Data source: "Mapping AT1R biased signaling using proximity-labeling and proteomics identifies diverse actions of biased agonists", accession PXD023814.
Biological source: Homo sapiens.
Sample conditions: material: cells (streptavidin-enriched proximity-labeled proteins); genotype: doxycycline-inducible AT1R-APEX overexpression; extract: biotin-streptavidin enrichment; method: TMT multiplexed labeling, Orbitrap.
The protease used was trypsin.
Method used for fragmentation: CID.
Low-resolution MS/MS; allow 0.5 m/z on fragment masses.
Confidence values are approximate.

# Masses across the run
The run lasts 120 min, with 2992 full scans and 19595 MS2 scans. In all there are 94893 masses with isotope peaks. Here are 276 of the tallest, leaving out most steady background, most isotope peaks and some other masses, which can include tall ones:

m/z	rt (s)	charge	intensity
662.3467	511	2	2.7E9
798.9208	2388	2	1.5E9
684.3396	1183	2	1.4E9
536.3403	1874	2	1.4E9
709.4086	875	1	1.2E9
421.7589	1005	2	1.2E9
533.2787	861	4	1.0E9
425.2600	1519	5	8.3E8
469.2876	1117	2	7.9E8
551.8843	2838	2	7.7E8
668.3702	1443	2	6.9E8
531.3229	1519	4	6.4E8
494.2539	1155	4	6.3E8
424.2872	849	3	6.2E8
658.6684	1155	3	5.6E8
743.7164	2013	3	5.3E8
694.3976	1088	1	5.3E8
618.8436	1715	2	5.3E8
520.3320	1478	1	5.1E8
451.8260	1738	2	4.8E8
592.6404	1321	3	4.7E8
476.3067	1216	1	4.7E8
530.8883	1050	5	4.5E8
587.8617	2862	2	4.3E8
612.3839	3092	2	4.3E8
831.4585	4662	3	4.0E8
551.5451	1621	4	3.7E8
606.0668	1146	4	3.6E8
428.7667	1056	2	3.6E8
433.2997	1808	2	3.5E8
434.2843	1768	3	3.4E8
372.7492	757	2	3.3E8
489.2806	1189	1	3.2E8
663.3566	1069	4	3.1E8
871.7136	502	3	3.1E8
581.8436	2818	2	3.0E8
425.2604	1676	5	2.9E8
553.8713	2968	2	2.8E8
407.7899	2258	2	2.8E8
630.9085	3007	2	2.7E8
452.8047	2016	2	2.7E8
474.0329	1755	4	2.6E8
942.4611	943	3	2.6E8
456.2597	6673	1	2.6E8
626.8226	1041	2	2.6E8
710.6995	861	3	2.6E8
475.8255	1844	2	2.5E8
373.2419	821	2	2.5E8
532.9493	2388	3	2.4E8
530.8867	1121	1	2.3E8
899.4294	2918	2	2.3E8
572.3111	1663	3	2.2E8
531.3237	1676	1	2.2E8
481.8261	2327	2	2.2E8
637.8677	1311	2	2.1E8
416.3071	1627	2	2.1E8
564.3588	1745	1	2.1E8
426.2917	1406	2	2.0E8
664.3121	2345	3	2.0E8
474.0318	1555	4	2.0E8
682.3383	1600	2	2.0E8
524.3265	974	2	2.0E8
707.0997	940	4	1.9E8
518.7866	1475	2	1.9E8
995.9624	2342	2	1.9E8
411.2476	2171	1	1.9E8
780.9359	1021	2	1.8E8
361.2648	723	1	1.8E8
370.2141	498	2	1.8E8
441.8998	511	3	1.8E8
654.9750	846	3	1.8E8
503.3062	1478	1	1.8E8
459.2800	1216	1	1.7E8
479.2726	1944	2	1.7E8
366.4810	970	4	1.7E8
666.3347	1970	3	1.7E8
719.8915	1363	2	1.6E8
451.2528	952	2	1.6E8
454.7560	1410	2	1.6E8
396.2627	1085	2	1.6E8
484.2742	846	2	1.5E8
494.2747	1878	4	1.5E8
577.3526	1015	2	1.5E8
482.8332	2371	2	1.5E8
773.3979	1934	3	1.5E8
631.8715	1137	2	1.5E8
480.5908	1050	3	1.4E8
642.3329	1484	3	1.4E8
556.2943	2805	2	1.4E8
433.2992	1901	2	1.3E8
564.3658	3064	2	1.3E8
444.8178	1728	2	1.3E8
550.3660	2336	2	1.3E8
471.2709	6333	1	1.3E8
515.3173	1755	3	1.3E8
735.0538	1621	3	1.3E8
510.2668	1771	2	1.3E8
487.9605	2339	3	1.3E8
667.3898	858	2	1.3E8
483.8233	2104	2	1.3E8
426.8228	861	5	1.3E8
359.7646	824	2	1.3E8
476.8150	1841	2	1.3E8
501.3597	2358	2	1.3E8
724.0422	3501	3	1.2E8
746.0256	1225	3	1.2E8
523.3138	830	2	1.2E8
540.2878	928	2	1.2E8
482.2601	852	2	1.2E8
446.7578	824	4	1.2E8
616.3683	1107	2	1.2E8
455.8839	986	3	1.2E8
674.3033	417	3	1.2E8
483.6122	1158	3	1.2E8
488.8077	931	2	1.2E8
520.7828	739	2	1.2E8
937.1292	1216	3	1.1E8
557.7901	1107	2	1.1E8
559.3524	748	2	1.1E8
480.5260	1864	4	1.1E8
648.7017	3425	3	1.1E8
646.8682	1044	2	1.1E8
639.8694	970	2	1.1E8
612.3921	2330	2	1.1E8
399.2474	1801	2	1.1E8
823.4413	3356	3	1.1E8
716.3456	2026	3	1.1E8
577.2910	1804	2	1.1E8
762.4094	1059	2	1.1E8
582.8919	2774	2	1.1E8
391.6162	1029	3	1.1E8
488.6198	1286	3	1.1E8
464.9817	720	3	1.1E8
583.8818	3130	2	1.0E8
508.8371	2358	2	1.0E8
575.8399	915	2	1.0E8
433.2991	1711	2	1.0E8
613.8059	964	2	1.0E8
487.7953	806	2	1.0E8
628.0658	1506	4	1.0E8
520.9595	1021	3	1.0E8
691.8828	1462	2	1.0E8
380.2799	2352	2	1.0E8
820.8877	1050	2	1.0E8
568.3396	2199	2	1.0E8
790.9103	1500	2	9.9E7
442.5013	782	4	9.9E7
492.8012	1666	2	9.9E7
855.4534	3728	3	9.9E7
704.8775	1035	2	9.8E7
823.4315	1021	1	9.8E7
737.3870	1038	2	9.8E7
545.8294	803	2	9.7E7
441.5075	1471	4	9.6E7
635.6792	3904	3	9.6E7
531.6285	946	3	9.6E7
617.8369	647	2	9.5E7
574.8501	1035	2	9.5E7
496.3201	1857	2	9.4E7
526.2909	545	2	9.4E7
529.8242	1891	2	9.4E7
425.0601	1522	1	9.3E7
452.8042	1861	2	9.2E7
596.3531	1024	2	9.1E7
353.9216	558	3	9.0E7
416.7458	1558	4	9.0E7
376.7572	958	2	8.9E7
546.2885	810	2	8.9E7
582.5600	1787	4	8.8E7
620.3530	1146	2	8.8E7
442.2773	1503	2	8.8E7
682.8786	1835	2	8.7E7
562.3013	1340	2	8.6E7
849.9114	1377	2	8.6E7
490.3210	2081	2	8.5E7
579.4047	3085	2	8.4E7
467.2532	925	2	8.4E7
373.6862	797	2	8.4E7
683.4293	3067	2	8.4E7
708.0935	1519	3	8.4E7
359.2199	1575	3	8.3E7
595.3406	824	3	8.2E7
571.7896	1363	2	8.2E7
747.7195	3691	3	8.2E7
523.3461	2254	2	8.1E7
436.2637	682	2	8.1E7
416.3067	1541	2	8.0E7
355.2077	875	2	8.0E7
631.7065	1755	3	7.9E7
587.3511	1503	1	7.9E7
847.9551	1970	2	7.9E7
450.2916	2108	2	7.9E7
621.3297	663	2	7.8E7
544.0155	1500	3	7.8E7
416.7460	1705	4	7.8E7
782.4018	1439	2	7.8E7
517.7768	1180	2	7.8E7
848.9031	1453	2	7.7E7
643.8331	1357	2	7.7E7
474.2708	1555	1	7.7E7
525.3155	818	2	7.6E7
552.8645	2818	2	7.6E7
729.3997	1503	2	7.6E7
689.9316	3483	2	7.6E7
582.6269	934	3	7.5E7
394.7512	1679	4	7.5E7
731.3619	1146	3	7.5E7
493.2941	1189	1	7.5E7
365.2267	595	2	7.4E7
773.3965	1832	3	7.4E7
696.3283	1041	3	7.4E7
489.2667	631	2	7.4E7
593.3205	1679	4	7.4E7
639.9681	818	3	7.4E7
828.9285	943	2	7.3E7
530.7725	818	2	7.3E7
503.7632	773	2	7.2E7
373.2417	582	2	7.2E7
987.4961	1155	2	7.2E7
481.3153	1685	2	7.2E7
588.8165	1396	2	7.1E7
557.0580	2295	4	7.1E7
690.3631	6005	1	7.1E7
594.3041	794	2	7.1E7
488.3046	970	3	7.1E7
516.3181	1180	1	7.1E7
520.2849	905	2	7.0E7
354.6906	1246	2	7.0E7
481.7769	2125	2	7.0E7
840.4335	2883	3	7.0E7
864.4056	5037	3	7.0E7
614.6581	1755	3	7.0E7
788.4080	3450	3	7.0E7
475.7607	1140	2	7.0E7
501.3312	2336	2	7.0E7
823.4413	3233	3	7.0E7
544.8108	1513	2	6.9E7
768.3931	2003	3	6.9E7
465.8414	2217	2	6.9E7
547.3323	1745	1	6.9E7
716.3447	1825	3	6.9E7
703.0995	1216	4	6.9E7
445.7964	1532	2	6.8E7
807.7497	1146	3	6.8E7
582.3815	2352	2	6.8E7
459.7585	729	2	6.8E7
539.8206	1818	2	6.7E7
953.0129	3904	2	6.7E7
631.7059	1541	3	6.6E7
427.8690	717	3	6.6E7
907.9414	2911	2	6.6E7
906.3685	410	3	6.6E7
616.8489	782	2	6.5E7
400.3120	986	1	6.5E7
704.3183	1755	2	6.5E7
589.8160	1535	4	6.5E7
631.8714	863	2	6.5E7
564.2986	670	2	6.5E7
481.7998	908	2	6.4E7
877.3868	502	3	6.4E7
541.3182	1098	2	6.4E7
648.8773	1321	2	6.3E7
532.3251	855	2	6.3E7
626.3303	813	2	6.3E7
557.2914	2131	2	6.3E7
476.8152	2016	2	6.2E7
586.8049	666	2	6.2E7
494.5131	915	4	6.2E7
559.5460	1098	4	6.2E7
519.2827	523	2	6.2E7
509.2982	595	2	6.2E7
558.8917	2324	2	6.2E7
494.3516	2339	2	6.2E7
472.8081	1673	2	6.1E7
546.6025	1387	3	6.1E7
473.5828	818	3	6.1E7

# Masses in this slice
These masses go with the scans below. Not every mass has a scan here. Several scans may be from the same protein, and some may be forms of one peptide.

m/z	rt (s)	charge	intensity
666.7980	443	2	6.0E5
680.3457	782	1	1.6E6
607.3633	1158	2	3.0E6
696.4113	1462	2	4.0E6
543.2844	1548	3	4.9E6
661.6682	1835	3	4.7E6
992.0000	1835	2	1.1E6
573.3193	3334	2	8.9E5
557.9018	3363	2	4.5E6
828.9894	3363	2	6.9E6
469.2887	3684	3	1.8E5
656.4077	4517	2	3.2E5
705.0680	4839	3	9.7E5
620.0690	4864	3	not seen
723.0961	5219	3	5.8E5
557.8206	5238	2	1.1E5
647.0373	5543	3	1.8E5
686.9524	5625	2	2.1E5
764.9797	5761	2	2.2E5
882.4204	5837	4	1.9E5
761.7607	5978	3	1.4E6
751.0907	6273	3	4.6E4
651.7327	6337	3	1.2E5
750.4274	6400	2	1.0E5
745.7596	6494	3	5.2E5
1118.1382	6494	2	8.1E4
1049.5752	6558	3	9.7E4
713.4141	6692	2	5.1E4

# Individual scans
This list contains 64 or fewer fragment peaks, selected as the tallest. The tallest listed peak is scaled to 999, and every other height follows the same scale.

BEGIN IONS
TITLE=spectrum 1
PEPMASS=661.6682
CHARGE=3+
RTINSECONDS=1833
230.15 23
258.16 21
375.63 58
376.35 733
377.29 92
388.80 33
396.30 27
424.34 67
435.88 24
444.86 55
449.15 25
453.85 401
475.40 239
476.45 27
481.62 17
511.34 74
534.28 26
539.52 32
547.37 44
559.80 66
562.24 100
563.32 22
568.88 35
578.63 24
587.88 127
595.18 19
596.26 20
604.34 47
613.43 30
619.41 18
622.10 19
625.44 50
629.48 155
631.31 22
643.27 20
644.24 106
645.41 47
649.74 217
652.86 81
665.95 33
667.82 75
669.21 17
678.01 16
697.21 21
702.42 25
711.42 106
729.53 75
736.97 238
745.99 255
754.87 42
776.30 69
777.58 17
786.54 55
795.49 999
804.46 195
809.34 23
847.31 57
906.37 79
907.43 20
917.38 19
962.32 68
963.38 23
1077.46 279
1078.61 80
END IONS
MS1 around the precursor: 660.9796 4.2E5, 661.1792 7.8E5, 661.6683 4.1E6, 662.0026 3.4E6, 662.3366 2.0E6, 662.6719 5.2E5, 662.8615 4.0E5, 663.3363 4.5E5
Interpretation: [TMT6plex]-AAAGEFADDPC[Carbamidomethyl]SSVK[TMT6plex] (99%)
Ion assignments:
- y1, 376.35
- y1 isotope, 377.29
- b7++, 424.34
- y6++, 453.85
- y2, 475.40
- y2 isotope, 476.45
- y7++, 511.34
- y3, 562.24
- y3 isotope, 563.32
- y8++, 568.88
- b10++, 587.88
- y9++, 604.34
- b5, 629.48
- y4-H2O, 631.31
- b11++, 667.82
- b12++, 711.42
- b13-H2O++, 745.99
- b13++, 754.87
- b6, 776.30
- b14-H2O++, 795.49
- b14++, 804.46
- y5, 809.34
- b7, 847.31
- y6, 906.37
- y6 isotope, 907.43
- b8, 962.32
- b8 isotope, 963.38
- b9, 1077.46
- b9 isotope, 1078.61

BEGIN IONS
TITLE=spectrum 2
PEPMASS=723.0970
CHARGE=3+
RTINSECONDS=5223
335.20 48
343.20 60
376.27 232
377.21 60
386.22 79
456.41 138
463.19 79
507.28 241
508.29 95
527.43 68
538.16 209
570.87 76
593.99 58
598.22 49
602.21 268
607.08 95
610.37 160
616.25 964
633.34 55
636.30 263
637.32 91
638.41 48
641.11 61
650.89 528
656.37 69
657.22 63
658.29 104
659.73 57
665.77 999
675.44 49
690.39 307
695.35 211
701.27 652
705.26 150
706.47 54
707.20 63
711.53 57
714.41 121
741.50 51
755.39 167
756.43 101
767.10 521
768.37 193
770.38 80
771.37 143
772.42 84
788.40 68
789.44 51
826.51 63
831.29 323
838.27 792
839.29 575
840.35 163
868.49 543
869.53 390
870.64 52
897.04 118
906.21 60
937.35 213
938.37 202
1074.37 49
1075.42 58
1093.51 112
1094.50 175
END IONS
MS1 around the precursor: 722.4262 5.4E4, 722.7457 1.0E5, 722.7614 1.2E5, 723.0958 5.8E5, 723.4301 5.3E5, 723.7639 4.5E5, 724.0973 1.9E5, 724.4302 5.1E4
Interpretation: [TMT6plex]-LLLSVLPQHVAMEMK[TMT6plex] (99%)
Ion assignments:
- b1, 343.20
- y1, 376.27
- y1 isotope, 377.21
- b2, 456.41
- y2, 507.28
- y2 isotope, 508.29
- y7++ or b8-H2O++, 538.16
- y8++, 602.21
- b9++, 616.25
- y3, 636.30
- y3 isotope, 637.32
- b4, 656.37
- b10++, 665.77
- b11++, 701.27
- b5, 755.39
- y4, 767.10
- b13++, 831.29
- y5, 838.27
- b6, 868.49
- b6 isotope, 869.53
- y6, 937.35
- y7, 1074.37
- b8, 1093.51

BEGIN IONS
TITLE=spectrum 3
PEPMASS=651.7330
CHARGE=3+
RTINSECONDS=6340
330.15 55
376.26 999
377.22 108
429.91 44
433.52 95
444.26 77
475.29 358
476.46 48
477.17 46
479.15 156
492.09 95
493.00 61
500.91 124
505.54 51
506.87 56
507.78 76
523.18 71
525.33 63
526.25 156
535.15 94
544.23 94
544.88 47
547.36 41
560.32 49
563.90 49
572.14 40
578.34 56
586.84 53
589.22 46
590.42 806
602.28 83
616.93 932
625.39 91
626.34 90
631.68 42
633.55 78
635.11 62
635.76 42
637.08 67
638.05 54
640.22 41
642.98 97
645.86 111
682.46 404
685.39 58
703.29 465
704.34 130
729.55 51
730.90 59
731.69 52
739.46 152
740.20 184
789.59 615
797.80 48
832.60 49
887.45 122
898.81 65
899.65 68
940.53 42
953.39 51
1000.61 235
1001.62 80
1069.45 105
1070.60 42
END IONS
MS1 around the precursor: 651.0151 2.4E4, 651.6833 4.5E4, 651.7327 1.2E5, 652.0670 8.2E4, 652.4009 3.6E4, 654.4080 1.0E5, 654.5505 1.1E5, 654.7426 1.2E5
Interpretation: [TMT6plex]-IGNLLFLSYLDVK[TMT6plex] (99%)
Ion assignments:
- y1, 376.26
- y1 isotope, 377.22
- b6++, 444.26
- y2, 475.29
- y2 isotope, 476.46
- b7++, 500.91
- b8++, 544.23
- y3, 590.42
- b9-H2O++, 616.93
- precursor-H2O+++, 645.86
- b10++, 682.46
- y4-H2O, 685.39
- y4, 703.29
- y4 isotope, 704.34
- b11++ or b5, 740.20
- b12++, 789.59
- b6, 887.45
- y6, 953.39
- b7, 1000.61
- b7 isotope, 1001.62

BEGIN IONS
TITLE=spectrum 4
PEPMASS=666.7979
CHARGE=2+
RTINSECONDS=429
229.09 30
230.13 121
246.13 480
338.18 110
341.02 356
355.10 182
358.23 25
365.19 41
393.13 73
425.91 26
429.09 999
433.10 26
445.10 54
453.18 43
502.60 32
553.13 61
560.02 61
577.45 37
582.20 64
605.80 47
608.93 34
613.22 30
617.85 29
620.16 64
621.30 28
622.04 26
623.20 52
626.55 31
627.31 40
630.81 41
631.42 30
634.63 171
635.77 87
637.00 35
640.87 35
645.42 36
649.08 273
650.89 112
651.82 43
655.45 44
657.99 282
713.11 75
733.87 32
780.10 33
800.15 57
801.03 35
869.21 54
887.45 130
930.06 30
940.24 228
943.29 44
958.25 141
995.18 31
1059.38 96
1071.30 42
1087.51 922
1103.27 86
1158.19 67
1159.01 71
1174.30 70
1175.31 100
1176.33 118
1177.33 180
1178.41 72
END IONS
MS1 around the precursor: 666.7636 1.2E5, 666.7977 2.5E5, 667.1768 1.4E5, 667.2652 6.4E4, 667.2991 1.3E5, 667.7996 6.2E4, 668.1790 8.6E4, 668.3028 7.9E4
Interpretation: [TMT6plex]-YC[Carbamidomethyl]C[Carbamidomethyl]SSAEAR (99%)
Ion assignments:
- y2-NH3, 229.09
- y2, 246.13
- a1, 365.19
- b1, 393.13
- y4-NH3, 429.09
- b2, 553.13
- y6, 620.16
- y6 isotope, 621.30
- precursor-H2O++, 657.99
- b3, 713.11
- y7, 780.10
- b4, 800.15
- b4 isotope, 801.03
- b5-H2O, 869.21
- b5, 887.45
- y8, 940.24
- b6, 958.25
- a7, 1059.38
- b7, 1087.51

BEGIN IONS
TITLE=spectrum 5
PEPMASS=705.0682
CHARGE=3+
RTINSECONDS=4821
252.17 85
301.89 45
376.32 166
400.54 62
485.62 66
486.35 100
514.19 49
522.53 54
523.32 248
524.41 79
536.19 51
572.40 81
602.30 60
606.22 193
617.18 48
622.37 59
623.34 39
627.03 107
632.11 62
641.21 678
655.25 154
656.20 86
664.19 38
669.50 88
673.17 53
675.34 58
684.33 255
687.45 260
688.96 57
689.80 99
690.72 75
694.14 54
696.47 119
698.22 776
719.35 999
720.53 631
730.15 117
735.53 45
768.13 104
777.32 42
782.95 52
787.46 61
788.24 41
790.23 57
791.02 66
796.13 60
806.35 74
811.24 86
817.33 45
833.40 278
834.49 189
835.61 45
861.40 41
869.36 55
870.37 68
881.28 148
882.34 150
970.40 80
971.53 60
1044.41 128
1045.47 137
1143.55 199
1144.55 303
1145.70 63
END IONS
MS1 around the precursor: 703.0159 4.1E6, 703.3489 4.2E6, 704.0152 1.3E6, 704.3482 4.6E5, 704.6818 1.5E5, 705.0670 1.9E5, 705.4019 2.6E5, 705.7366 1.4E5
Interpretation: [TMT6plex]-YFDLIYVHNPVFK[TMT6plex] (99%)
Ion assignments:
- y1, 376.32
- y6++, 485.62
- y2, 523.32
- y2 isotope, 524.41
- b7++, 572.40
- y3, 622.37
- b8++, 641.21
- b3, 655.25
- b3 isotope, 656.20
- b9++, 698.22
- y4, 719.35
- y10++, 730.15
- b4, 768.13
- b11++, 796.13
- y5, 833.40
- y5 isotope, 834.49
- b12++, 869.36
- b5, 881.28
- y6, 970.40
- y6 isotope, 971.53
- b6, 1044.41
- b7, 1143.55

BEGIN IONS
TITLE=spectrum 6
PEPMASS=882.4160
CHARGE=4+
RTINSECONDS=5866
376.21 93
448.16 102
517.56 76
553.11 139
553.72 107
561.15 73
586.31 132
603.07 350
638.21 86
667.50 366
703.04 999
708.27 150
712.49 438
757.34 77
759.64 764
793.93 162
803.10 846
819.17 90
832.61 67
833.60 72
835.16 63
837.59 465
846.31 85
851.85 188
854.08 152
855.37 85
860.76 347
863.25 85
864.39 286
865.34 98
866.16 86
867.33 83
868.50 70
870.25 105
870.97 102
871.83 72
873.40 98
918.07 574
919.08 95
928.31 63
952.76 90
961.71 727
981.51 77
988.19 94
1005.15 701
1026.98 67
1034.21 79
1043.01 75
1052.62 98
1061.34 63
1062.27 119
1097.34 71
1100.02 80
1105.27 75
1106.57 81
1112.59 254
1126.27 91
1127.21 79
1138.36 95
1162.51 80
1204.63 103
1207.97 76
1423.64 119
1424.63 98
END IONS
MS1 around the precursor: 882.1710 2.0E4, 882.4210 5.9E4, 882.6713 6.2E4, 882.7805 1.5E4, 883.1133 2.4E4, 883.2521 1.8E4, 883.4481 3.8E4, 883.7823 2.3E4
Interpretation: [TMT6plex]-FTEQVEAAVEALSSDPAQPMDEN[Deamidated]EFIDASR (55%) / [TMT6plex]-FTEQVEAAVEALSSDPAQ[Deamidated]PMDENEFIDASR (35%)
Ion assignments, assuming the first:
- y4, 448.16
- y5, 561.15
- b10++, 667.50
- b11++, 703.04
- y6, 708.27
- b12++, 759.64
- b13++, 803.10
- y7, 837.59
- y15-H2O++, 851.85
- y15++, 860.76
- y16++, 918.07
- y17++, 961.71
- b17++, 988.19
- y18++, 1005.15
- b18-H2O++, 1043.01
- y19++, 1062.27
- y20++, 1097.34
- b9, 1204.63

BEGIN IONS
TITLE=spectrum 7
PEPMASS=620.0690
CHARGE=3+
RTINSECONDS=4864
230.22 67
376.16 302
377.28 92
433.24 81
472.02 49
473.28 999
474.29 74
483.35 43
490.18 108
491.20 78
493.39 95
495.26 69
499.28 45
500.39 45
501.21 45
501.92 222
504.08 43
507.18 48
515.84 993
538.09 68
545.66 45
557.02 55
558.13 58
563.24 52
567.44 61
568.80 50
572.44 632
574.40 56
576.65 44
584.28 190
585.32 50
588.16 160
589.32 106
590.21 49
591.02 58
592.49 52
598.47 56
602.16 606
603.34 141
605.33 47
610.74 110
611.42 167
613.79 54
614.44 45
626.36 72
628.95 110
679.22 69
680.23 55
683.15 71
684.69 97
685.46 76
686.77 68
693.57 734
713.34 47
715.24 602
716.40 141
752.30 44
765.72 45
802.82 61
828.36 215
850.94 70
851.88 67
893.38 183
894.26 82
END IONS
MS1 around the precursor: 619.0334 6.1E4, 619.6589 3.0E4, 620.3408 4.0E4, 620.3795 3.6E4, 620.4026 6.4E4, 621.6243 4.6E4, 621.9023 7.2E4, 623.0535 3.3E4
Interpretation: [TMT6plex]-VLLAGPLHILEPK[TMT6plex] (99%)
Ion assignments:
- y1, 376.16
- y1 isotope, 377.28
- y2, 473.28
- y2 isotope, 474.29
- y6++, 483.35
- b8++, 515.84
- b9++, 572.44
- y3-H2O, 584.28
- y3-H2O isotope, 585.32
- y8++, 588.16
- y3, 602.16
- y3 isotope, 603.34
- b4, 626.36
- b10++, 628.95
- b11++, 693.57
- y4, 715.24
- y4 isotope, 716.40
- y5, 828.36
- b7, 893.38
- b7 isotope, 894.26

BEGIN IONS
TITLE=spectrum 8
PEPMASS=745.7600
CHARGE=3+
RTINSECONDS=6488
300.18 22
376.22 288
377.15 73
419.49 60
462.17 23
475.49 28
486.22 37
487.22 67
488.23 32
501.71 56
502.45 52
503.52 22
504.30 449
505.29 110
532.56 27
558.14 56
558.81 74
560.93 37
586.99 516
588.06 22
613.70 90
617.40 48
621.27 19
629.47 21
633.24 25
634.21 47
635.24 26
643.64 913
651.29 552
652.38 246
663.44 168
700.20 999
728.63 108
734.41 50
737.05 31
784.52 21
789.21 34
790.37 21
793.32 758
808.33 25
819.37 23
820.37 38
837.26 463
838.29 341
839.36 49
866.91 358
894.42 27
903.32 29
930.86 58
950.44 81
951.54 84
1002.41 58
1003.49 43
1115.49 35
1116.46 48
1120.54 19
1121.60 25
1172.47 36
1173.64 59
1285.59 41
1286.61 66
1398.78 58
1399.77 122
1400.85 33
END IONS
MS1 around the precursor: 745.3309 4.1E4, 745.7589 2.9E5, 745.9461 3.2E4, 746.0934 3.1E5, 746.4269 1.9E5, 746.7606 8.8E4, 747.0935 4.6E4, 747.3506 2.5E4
Interpretation: [TMT6plex]-EEMGIGGVLGLLWFQK[TMT6plex] (99%)
Ion assignments:
- y1, 376.22
- y1 isotope, 377.15
- y2-H2O, 486.22
- y2-NH3, 487.22
- b8++, 501.71
- y2, 504.30
- y2 isotope, 505.29
- y7++, 560.93
- b10++, 586.99
- y8++, 617.40
- b11++, 643.64
- y3, 651.29
- y3 isotope, 652.38
- b12++, 700.20
- b5, 789.21
- b5 isotope, 790.37
- b13++, 793.32
- y4-H2O, 819.37
- y4-NH3, 820.37
- y4, 837.26
- b14++, 866.91
- b7, 903.32
- y5, 950.44
- b8, 1002.41
- b8 isotope, 1003.49
- b9, 1115.49
- y7, 1120.54
- b10, 1172.47
- b11, 1285.59
- b12, 1398.78

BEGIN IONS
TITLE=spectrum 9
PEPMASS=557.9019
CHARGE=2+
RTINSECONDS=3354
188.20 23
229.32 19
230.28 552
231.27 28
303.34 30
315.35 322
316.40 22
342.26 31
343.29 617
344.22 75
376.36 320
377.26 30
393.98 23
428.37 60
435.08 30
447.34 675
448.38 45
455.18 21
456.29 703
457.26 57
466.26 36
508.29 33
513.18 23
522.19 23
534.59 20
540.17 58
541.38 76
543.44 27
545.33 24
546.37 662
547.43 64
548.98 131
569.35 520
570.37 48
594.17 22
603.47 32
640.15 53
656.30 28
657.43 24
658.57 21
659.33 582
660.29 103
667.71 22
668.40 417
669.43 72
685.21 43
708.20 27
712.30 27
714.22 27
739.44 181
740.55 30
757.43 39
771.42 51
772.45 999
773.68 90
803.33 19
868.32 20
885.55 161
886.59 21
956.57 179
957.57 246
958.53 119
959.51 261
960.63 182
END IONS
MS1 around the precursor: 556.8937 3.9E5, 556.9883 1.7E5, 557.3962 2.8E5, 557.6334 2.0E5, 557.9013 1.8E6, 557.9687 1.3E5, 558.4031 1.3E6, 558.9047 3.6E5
Interpretation: unassigned

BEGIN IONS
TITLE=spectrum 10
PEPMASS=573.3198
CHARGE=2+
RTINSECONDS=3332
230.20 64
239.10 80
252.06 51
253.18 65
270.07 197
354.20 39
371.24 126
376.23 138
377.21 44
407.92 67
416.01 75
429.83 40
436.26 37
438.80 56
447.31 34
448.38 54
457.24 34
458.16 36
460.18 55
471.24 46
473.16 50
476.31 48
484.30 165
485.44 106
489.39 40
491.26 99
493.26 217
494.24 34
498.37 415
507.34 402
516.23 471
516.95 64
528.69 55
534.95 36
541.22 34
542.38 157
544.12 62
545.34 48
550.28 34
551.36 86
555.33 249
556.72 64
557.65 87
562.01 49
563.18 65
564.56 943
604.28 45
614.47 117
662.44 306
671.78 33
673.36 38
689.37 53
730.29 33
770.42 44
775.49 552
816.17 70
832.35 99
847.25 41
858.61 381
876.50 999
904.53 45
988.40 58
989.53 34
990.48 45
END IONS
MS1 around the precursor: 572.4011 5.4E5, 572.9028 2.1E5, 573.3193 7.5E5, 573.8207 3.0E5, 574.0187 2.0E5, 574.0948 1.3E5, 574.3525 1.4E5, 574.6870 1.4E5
Interpretation: [TMT6plex]-WFVLTHN (99%)
Ion assignments:
- y2-NH3, 253.18
- y2, 270.07
- y3-NH3, 354.20
- y3, 371.24
- y4, 484.30
- b6++, 507.34
- precursor-H2O++, 564.56
- b3, 662.44
- b4, 775.49
- b5-H2O, 858.61
- b5, 876.50

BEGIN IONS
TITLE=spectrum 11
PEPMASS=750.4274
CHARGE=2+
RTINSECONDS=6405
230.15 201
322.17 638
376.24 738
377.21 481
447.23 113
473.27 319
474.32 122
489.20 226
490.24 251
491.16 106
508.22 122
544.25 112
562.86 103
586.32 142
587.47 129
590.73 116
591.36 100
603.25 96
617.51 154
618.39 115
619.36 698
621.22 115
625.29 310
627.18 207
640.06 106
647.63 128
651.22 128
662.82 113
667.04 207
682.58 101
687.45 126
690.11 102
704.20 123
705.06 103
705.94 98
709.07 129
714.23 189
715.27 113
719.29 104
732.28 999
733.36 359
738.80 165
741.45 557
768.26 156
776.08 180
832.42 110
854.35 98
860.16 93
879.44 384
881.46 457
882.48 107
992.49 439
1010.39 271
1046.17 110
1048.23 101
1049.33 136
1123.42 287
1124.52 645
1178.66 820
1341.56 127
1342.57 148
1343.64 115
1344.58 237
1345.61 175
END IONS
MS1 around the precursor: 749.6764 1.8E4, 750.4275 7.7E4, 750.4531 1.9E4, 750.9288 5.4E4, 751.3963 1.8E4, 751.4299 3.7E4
Interpretation: [TMT6plex]-FLELFLGEFR (99%)
Ion assignments:
- y2, 322.17
- b2, 490.24
- b2 isotope, 491.16
- y4, 508.22
- a3, 591.36
- y5-H2O, 603.25
- b3, 619.36
- y5, 621.22
- b4-H2O, 714.23
- b4-H2O isotope, 715.27
- b4, 732.28
- b4 isotope, 733.36
- precursor-H2O++, 741.45
- y6, 768.26
- b5, 879.44
- y7, 881.46
- y7 isotope, 882.48
- b6, 992.49
- y8, 1010.39
- y9, 1123.42
- b8, 1178.66

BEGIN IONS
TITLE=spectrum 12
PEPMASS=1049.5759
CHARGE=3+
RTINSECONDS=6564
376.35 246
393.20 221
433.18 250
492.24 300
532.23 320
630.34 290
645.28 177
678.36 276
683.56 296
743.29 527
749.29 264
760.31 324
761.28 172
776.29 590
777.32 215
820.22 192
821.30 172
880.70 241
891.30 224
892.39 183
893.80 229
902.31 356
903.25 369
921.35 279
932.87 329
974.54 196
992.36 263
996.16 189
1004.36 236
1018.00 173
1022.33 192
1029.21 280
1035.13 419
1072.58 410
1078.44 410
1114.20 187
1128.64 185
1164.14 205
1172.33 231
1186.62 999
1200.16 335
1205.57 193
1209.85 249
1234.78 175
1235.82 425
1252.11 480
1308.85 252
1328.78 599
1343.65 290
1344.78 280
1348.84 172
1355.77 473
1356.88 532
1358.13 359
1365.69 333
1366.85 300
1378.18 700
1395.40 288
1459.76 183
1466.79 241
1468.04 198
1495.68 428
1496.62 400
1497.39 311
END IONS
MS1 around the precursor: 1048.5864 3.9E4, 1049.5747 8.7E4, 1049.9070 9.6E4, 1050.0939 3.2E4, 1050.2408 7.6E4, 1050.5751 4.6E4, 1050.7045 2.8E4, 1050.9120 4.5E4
Interpretation: [TMT6plex]-YVWAATAGGVFQSITPIEIDMIVGK[TMT6plex] with a sodium ion in place of a proton (+21.982 Da); the site is not settled (90%)
Ion assignments:
- y1, 376.35
- b1, 393.20
- y2, 433.18
- b2, 492.24
- y3, 532.23
- y4, 645.28
- b3, 678.36
- y10++, 683.56
- b4, 749.29
- y5, 776.29
- y5 isotope, 777.32
- b5, 820.22
- y6 or b15++, 891.30
- b6, 921.35
- b7-H2O, 974.54
- b7, 992.36
- y7, 1004.36
- y18++, 1078.44
- b19++, 1128.64
- y20++, 1164.14
- b10, 1205.57
- b21++, 1252.11
- y10, 1365.69
- y10 isotope, 1366.85
- y24++, 1378.18
- y11, 1466.79

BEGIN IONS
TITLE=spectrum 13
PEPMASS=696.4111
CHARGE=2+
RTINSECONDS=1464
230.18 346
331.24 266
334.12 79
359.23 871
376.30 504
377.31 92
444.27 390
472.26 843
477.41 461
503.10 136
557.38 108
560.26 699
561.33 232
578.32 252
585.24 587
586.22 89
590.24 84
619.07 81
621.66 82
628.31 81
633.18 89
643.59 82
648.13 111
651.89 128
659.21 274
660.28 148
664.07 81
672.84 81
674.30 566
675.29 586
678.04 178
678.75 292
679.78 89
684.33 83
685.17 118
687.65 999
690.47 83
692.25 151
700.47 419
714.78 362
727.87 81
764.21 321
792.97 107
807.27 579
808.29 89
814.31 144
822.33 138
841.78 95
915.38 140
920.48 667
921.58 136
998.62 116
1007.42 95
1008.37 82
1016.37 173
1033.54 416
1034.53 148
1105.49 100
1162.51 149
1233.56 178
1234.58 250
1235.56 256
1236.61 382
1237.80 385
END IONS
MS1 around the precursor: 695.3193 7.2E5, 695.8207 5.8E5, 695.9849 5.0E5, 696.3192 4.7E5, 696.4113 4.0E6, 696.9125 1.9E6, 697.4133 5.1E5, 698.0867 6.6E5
Interpretation: [TMT6plex]-EIIDNTTK[TMT6plex] (99%)
Ion assignments:
- a1, 331.24
- b1, 359.23
- y1, 376.30
- y1 isotope, 377.31
- a2, 444.27
- b2, 472.26
- y2, 477.41
- a3, 557.38
- y3, 578.32
- b3, 585.24
- b3 isotope, 586.22
- precursor-H2O++, 687.65
- y4, 692.25
- b4, 700.47
- y5, 807.27
- y5 isotope, 808.29
- b5, 814.31
- b6, 915.38
- y6, 920.48
- y6 isotope, 921.58
- b7-H2O, 998.62
- b7, 1016.37
- y7, 1033.54
- y7 isotope, 1034.53

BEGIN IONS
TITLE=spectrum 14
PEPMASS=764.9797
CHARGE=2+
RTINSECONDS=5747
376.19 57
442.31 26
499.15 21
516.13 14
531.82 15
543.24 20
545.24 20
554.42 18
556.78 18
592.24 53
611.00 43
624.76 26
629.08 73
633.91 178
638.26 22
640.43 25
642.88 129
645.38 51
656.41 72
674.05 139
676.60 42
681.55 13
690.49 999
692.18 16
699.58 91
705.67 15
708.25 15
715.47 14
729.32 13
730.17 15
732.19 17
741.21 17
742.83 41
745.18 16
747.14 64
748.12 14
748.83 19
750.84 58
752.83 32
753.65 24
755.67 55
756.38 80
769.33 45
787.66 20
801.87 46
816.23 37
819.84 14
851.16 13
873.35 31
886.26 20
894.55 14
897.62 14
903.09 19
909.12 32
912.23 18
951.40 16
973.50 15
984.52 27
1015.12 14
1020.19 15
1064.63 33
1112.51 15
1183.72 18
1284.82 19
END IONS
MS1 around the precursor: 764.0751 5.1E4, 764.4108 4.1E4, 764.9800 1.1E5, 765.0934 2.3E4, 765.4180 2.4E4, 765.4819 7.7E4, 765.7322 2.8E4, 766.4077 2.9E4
Interpretation: [TMT6plex]-LVTLISQQATLL (90%)
Ion assignments:
- b2, 442.31
- b4-H2O, 638.26
- b4, 656.41
- b5, 769.33
- y8, 873.35
- b7, 984.52

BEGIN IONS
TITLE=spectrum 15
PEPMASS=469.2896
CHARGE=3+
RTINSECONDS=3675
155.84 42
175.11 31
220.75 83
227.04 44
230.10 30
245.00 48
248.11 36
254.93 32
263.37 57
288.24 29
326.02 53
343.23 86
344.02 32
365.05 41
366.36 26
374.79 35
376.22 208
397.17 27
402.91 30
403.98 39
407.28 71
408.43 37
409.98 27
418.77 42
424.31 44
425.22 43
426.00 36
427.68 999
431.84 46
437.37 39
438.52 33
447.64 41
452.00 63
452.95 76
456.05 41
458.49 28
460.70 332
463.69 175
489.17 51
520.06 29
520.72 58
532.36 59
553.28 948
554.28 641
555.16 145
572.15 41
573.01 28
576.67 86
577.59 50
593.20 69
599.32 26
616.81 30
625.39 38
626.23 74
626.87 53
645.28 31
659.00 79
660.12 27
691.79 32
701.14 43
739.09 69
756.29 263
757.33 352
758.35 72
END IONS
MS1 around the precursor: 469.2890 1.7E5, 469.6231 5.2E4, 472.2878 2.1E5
Interpretation: [TMT6plex]-LPLPPSFHIR (99%)
Ion assignments:
- y1, 175.11
- y5+++ or b2++, 220.75
- y2, 288.24
- b1, 343.23
- y7++, 427.68
- b3, 553.28
- y4, 572.15
- y6, 756.29

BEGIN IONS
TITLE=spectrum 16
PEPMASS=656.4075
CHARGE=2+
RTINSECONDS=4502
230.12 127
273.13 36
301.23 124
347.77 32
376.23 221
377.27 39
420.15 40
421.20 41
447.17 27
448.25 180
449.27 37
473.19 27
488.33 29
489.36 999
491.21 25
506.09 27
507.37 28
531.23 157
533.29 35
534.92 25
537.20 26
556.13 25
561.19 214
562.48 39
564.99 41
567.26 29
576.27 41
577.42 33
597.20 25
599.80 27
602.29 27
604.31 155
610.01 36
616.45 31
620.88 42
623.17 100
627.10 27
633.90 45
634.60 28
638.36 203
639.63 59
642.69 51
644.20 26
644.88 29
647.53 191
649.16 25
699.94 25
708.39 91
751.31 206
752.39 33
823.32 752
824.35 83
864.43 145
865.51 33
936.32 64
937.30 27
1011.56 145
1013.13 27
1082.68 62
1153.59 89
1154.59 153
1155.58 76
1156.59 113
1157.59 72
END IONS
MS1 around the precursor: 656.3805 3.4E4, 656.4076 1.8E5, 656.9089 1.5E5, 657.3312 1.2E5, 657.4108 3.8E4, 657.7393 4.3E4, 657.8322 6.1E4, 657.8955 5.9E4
Interpretation: [TMT6plex]-AFLFDLK[TMT6plex] (99%)
Ion assignments:
- a1, 273.13
- b1, 301.23
- y1, 376.23
- y1 isotope, 377.27
- a2, 420.15
- b2, 448.25
- b2 isotope, 449.27
- y2, 489.36
- a3, 533.29
- b3, 561.19
- y3, 604.31
- precursor-H2O++, 647.53
- b4, 708.39
- y4, 751.31
- y4 isotope, 752.39
- b5, 823.32
- b5 isotope, 824.35
- y5, 864.43
- y5 isotope, 865.51
- y6, 1011.56

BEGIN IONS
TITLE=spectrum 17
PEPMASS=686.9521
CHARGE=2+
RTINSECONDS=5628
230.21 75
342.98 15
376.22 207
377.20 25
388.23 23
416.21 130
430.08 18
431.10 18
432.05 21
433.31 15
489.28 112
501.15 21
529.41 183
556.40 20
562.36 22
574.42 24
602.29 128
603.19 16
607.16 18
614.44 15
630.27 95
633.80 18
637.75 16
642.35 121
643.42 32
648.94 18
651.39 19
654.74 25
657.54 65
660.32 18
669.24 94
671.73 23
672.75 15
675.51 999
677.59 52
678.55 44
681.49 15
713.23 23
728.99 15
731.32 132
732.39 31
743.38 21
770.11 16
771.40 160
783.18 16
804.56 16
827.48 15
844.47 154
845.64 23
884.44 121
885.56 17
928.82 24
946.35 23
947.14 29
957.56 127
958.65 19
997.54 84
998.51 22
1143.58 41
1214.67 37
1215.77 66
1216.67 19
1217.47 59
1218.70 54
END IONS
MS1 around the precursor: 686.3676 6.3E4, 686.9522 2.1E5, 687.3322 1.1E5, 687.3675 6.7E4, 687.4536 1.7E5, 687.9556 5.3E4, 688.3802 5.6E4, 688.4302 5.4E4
Interpretation: [TMT6plex]-WLIELIK[TMT6plex] (99%)
Ion assignments:
- y1, 376.22
- y1 isotope, 377.20
- a1, 388.23
- b1, 416.21
- y2, 489.28
- a2, 501.15
- b2, 529.41
- y3, 602.29
- y3 isotope, 603.19
- b3, 642.35
- b3 isotope, 643.42
- y4, 731.32
- y4 isotope, 732.39
- a4, 743.38
- b4, 771.40
- y5, 844.47
- y5 isotope, 845.64
- b5, 884.44
- b5 isotope, 885.56
- y6, 957.56
- y6 isotope, 958.65
- b6, 997.54
- b6 isotope, 998.51

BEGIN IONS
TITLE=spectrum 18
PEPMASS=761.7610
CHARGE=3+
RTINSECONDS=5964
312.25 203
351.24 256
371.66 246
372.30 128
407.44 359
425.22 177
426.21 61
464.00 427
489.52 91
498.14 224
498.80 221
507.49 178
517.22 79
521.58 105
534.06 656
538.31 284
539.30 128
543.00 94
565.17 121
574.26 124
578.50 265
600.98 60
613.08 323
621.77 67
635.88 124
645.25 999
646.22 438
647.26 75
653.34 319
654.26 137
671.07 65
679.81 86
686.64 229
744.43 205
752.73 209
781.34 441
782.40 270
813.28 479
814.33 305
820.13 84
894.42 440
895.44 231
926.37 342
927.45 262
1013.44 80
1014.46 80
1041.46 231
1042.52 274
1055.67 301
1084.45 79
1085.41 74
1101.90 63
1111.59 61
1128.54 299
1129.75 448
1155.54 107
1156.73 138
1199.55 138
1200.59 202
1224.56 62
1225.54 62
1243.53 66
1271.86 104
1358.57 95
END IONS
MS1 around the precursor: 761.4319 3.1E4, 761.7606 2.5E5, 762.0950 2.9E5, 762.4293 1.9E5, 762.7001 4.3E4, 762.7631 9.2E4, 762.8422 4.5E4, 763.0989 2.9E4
Interpretation: [TMT6plex]-SSLGAPAISAASFLQDLIHR (99%)
Ion assignments:
- b6++, 371.66
- y3, 425.22
- y3 isotope, 426.21
- b3, 517.22
- y4, 538.31
- y4 isotope, 539.30
- b10++, 543.00
- b4, 574.26
- b11++, 578.50
- b12++, 621.77
- y11++, 635.88
- b5, 645.25
- b5 isotope, 646.22
- y5, 653.34
- y5 isotope, 654.26
- y12++, 679.81
- y6, 781.34
- y6 isotope, 782.40
- b7, 813.28
- b7 isotope, 814.33
- y15++, 820.13
- y7, 894.42
- y7 isotope, 895.44
- b8, 926.37
- b9, 1013.44
- y8, 1041.46
- b10, 1084.45
- y9-NH3, 1111.59
- y9, 1128.54
- b11, 1155.54
- y10, 1199.55
- b12-H2O, 1224.56

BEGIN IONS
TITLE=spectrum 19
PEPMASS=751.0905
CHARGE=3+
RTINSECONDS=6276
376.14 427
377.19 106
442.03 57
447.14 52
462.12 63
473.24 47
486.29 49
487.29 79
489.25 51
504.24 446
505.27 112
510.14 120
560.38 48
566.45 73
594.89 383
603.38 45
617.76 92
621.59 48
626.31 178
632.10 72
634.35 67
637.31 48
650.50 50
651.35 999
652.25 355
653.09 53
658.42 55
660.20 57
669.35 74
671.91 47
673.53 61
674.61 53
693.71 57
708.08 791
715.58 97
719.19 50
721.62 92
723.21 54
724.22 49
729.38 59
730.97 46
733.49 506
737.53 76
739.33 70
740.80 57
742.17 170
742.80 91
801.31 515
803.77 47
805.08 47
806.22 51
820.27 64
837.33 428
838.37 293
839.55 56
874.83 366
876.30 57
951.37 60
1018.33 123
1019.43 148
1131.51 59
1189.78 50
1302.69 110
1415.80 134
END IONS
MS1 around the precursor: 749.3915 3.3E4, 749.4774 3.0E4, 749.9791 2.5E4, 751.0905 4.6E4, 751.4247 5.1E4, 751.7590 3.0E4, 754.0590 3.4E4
Compared with scan 8, the neutral mass is about 15.99 Da heavier. Recurring here: scan 8's y1, y2, y4 and y8++. Moved by the same mass, divided by the ion's charge: that scan's b8 to 1018.33, b8++ to 510.14, b9 to 1131.51, b10++ to 594.89, b12++ to 708.08.
Interpretation: [TMT6plex]-EEM[Oxidation]GIGGVLGLLWFQK[TMT6plex] (90%)
Ion assignments:
- y1, 376.14
- y1 isotope, 377.19
- y2-H2O, 486.29
- y2-NH3, 487.29
- y2, 504.24
- y2 isotope, 505.27
- b8++, 510.14
- b10++, 594.89
- y8++, 617.76
- y3-NH3, 634.35
- y3 or b11++, 651.35
- b12++, 708.08
- y11-NH3++, 715.58
- b13++, 801.31
- y4, 837.33
- y4 isotope, 838.37
- b14++, 874.83
- b8, 1018.33
- b9, 1131.51

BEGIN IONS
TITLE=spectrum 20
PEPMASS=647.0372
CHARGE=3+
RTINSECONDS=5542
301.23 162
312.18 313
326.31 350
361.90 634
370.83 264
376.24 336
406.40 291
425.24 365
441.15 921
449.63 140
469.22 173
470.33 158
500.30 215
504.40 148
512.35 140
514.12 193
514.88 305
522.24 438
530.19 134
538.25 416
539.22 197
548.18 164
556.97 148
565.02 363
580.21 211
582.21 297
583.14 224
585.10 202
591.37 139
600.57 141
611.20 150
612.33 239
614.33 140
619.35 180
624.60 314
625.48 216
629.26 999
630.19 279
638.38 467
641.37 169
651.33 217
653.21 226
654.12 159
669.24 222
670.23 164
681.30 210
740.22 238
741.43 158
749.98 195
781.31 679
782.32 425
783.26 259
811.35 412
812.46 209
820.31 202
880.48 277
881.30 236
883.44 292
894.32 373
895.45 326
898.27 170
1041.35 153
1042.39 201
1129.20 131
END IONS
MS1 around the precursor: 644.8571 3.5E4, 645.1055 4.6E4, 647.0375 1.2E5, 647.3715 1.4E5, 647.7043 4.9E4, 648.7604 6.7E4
Against scan 18, this peptide measures about 344.17 Da lighter. Recurring here: that scan's y3, y4, y5, y6, y7, y8 and y15++. Moved by the same mass: scan 18's b5 to 301.23 (b1 here), b7 to 469.22 (b3 here), b8 to 582.21 (b4 here), b9 to 669.24 (b5 here), b10 to 740.22 (b6 here).
Interpretation: [TMT6plex]-APAISAASFLQDLIHR (99%)
Ion assignments:
- b1, 301.23
- y2, 312.18
- y3, 425.24
- a3, 441.15
- b8++, 449.63
- b3, 469.22
- y4, 538.25
- y4 isotope, 539.22
- y9++, 565.02
- b4, 582.21
- y10++, 600.57
- b5-H2O, 651.33
- y5, 653.21
- b5, 669.24
- b6, 740.22
- y6, 781.31
- y6 isotope, 782.32
- b7, 811.35
- b7 isotope, 812.46
- y15++, 820.31
- y7, 894.32
- b8, 898.27
- y8, 1041.35

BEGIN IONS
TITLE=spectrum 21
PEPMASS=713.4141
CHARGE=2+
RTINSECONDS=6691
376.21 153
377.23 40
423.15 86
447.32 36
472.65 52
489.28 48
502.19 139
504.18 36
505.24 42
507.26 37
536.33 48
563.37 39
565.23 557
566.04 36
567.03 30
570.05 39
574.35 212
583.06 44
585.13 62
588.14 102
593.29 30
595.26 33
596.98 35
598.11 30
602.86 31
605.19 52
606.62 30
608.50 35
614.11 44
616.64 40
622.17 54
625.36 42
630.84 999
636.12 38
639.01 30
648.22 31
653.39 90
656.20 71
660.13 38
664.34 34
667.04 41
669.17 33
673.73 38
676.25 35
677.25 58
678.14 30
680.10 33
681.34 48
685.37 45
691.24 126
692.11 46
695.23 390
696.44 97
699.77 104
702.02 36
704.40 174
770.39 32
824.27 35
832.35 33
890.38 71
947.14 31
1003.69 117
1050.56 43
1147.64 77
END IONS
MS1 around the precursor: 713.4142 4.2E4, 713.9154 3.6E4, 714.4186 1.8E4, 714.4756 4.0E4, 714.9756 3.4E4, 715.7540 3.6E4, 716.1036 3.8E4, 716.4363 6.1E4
Interpretation: [TMT6plex]-EILASFISGLF (80%)
Ion assignments:
- y4, 423.15
- y5, 536.33
- precursor-H2O++, 704.40
- y7, 770.39
- b6, 890.38
- b7, 1003.69
- b9, 1147.64

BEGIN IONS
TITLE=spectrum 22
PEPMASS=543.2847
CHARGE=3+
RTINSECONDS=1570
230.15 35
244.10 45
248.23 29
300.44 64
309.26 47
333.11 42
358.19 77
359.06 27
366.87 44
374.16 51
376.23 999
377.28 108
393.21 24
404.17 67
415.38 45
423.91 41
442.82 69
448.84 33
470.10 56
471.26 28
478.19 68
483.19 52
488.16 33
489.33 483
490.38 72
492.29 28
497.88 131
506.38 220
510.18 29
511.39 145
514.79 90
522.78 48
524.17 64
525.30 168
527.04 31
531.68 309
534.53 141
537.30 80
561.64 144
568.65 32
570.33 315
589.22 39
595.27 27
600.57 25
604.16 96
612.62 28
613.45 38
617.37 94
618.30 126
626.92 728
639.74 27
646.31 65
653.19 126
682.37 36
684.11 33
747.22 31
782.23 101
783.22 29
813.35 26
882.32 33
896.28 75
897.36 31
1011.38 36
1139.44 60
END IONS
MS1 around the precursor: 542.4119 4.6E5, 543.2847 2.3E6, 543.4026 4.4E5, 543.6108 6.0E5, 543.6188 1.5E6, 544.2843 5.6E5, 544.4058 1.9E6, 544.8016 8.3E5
Interpretation: [TMT6plex]-YMEENDQLK[TMT6plex] (99%)
Ion assignments:
- y4++, 366.87
- y1, 376.23
- y1 isotope, 377.28
- b1, 393.21
- y5++, 423.91
- y6++, 488.16
- y2, 489.33
- y2 isotope, 490.38
- b6++, 506.38
- b2, 524.17
- b7-H2O++ or b7-NH3++, 561.64
- b7++, 570.33
- y3, 617.37
- y8++, 618.30
- b8++, 626.92
- b3, 653.19
- b4, 782.23
- b4 isotope, 783.22
- b5, 896.28
- b5 isotope, 897.36
- b6, 1011.38
- b7, 1139.44

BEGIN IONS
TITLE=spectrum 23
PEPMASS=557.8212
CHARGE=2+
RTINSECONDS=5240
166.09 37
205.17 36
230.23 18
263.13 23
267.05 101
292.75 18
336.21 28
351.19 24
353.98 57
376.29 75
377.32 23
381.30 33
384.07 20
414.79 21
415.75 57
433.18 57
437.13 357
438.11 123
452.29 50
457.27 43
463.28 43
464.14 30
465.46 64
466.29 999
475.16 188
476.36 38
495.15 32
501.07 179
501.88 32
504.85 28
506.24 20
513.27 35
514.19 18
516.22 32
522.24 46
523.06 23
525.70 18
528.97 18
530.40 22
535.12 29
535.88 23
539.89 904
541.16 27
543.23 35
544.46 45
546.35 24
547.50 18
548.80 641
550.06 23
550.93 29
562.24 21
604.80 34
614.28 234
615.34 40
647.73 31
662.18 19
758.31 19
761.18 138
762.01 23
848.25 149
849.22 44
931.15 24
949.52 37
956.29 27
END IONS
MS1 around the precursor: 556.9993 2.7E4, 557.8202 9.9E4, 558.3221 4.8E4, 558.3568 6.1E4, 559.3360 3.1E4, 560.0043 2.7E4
Interpretation: [TMT6plex]-ISAIFSTF (95%)
Ion assignments:
- y1, 166.09
- y2, 267.05
- y3, 353.98
- y4 or b3, 501.07
- precursor-H2O++, 548.80
- b4 or y5, 614.28
- b5, 761.18
- b5 isotope, 762.01
- b6, 848.25
- b6 isotope, 849.22
- b7, 949.52

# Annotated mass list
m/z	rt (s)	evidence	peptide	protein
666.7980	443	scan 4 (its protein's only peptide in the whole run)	[TMT6plex]-YC[Carbamidomethyl]C[Carbamidomethyl]SSAEAR	SHISA2 (rests on one peptide)
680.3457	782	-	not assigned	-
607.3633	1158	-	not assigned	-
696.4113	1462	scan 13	[TMT6plex]-EIIDNTTK[TMT6plex]	MYO10
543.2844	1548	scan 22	[TMT6plex]-YMEENDQLK[TMT6plex]	BCAP31
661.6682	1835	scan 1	[TMT6plex]-AAAGEFADDPC[Carbamidomethyl]SSVK[TMT6plex]	CTNNA1
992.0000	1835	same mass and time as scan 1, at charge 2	[TMT6plex]-AAAGEFADDPC[Carbamidomethyl]SSVK[TMT6plex]	CTNNA1
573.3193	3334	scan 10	[TMT6plex]-WFVLTHN	MYO10
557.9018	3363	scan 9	not assigned	-
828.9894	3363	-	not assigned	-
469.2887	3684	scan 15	[TMT6plex]-LPLPPSFHIR	C6orf132
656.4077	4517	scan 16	[TMT6plex]-AFLFDLK[TMT6plex]	SLC7A1 (or a close relative)
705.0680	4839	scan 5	[TMT6plex]-YFDLIYVHNPVFK[TMT6plex]	MET
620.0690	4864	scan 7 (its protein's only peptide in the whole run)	[TMT6plex]-VLLAGPLHILEPK[TMT6plex]	PTPN21 (rests on one peptide)
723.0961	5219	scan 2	[TMT6plex]-LLLSVLPQHVAMEMK[TMT6plex]	ADCY6
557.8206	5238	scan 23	[TMT6plex]-ISAIFSTF	MET
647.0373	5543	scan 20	[TMT6plex]-APAISAASFLQDLIHR	SLC39A14
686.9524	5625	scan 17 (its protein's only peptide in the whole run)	[TMT6plex]-WLIELIK[TMT6plex]	TBK1 (rests on one peptide)
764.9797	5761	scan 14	[TMT6plex]-LVTLISQQATLL	BCAP31
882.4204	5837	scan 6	[TMT6plex]-FTEQVEAAVEALSSDPAQPMDEN[Deamidated]EFIDASR (site uncertain)	CTNNA1
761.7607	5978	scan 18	[TMT6plex]-SSLGAPAISAASFLQDLIHR	SLC39A14
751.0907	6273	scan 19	[TMT6plex]-EEM[Oxidation]GIGGVLGLLWFQK[TMT6plex]	ACLY
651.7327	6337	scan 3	[TMT6plex]-IGNLLFLSYLDVK[TMT6plex]	LRRC8C
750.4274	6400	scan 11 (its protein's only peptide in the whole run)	[TMT6plex]-FLELFLGEFR	PPM1E (rests on one peptide)
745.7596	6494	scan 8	[TMT6plex]-EEMGIGGVLGLLWFQK[TMT6plex]	ACLY
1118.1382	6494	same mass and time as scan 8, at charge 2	[TMT6plex]-EEMGIGGVLGLLWFQK[TMT6plex]	ACLY
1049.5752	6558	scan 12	[TMT6plex]-YVWAATAGGVFQSITPIEIDMIVGK[TMT6plex] plus a sodium ion in place of a proton (+21.982 Da), site not determined	PFN2
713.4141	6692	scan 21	[TMT6plex]-EILASFISGLF (uncertain)	ACLY, if the peptide is right

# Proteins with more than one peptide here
- Scans 1 and 6: 2 peptides of Catenin alpha-1 (CTNNA1, P35221). These scans cover residues 106-120 and 587-616 of its 906 residues.
- Scans 5 and 23: 2 peptides of Hepatocyte growth factor receptor (MET, P08581). These scans cover residues 830-842 and 1337-1344 of its 1390 residues.
- Scans 10 and 13: 2 peptides of Unconventional myosin-X (MYO10, Q9HD67). These scans cover residues 1268-1275 and 1418-1424 of its 2058 residues.
- Scans 14 and 22: 2 peptides of B-cell receptor-associated protein 31 (BCAP31, P51572). These scans cover residues 119-130 and 150-158 of its 246 residues.
- Scans 18 and 20: 2 peptides of Metal cation symporter ZIP14 (SLC39A14, Q15043). These scans cover residues 31-50 of its 492 residues.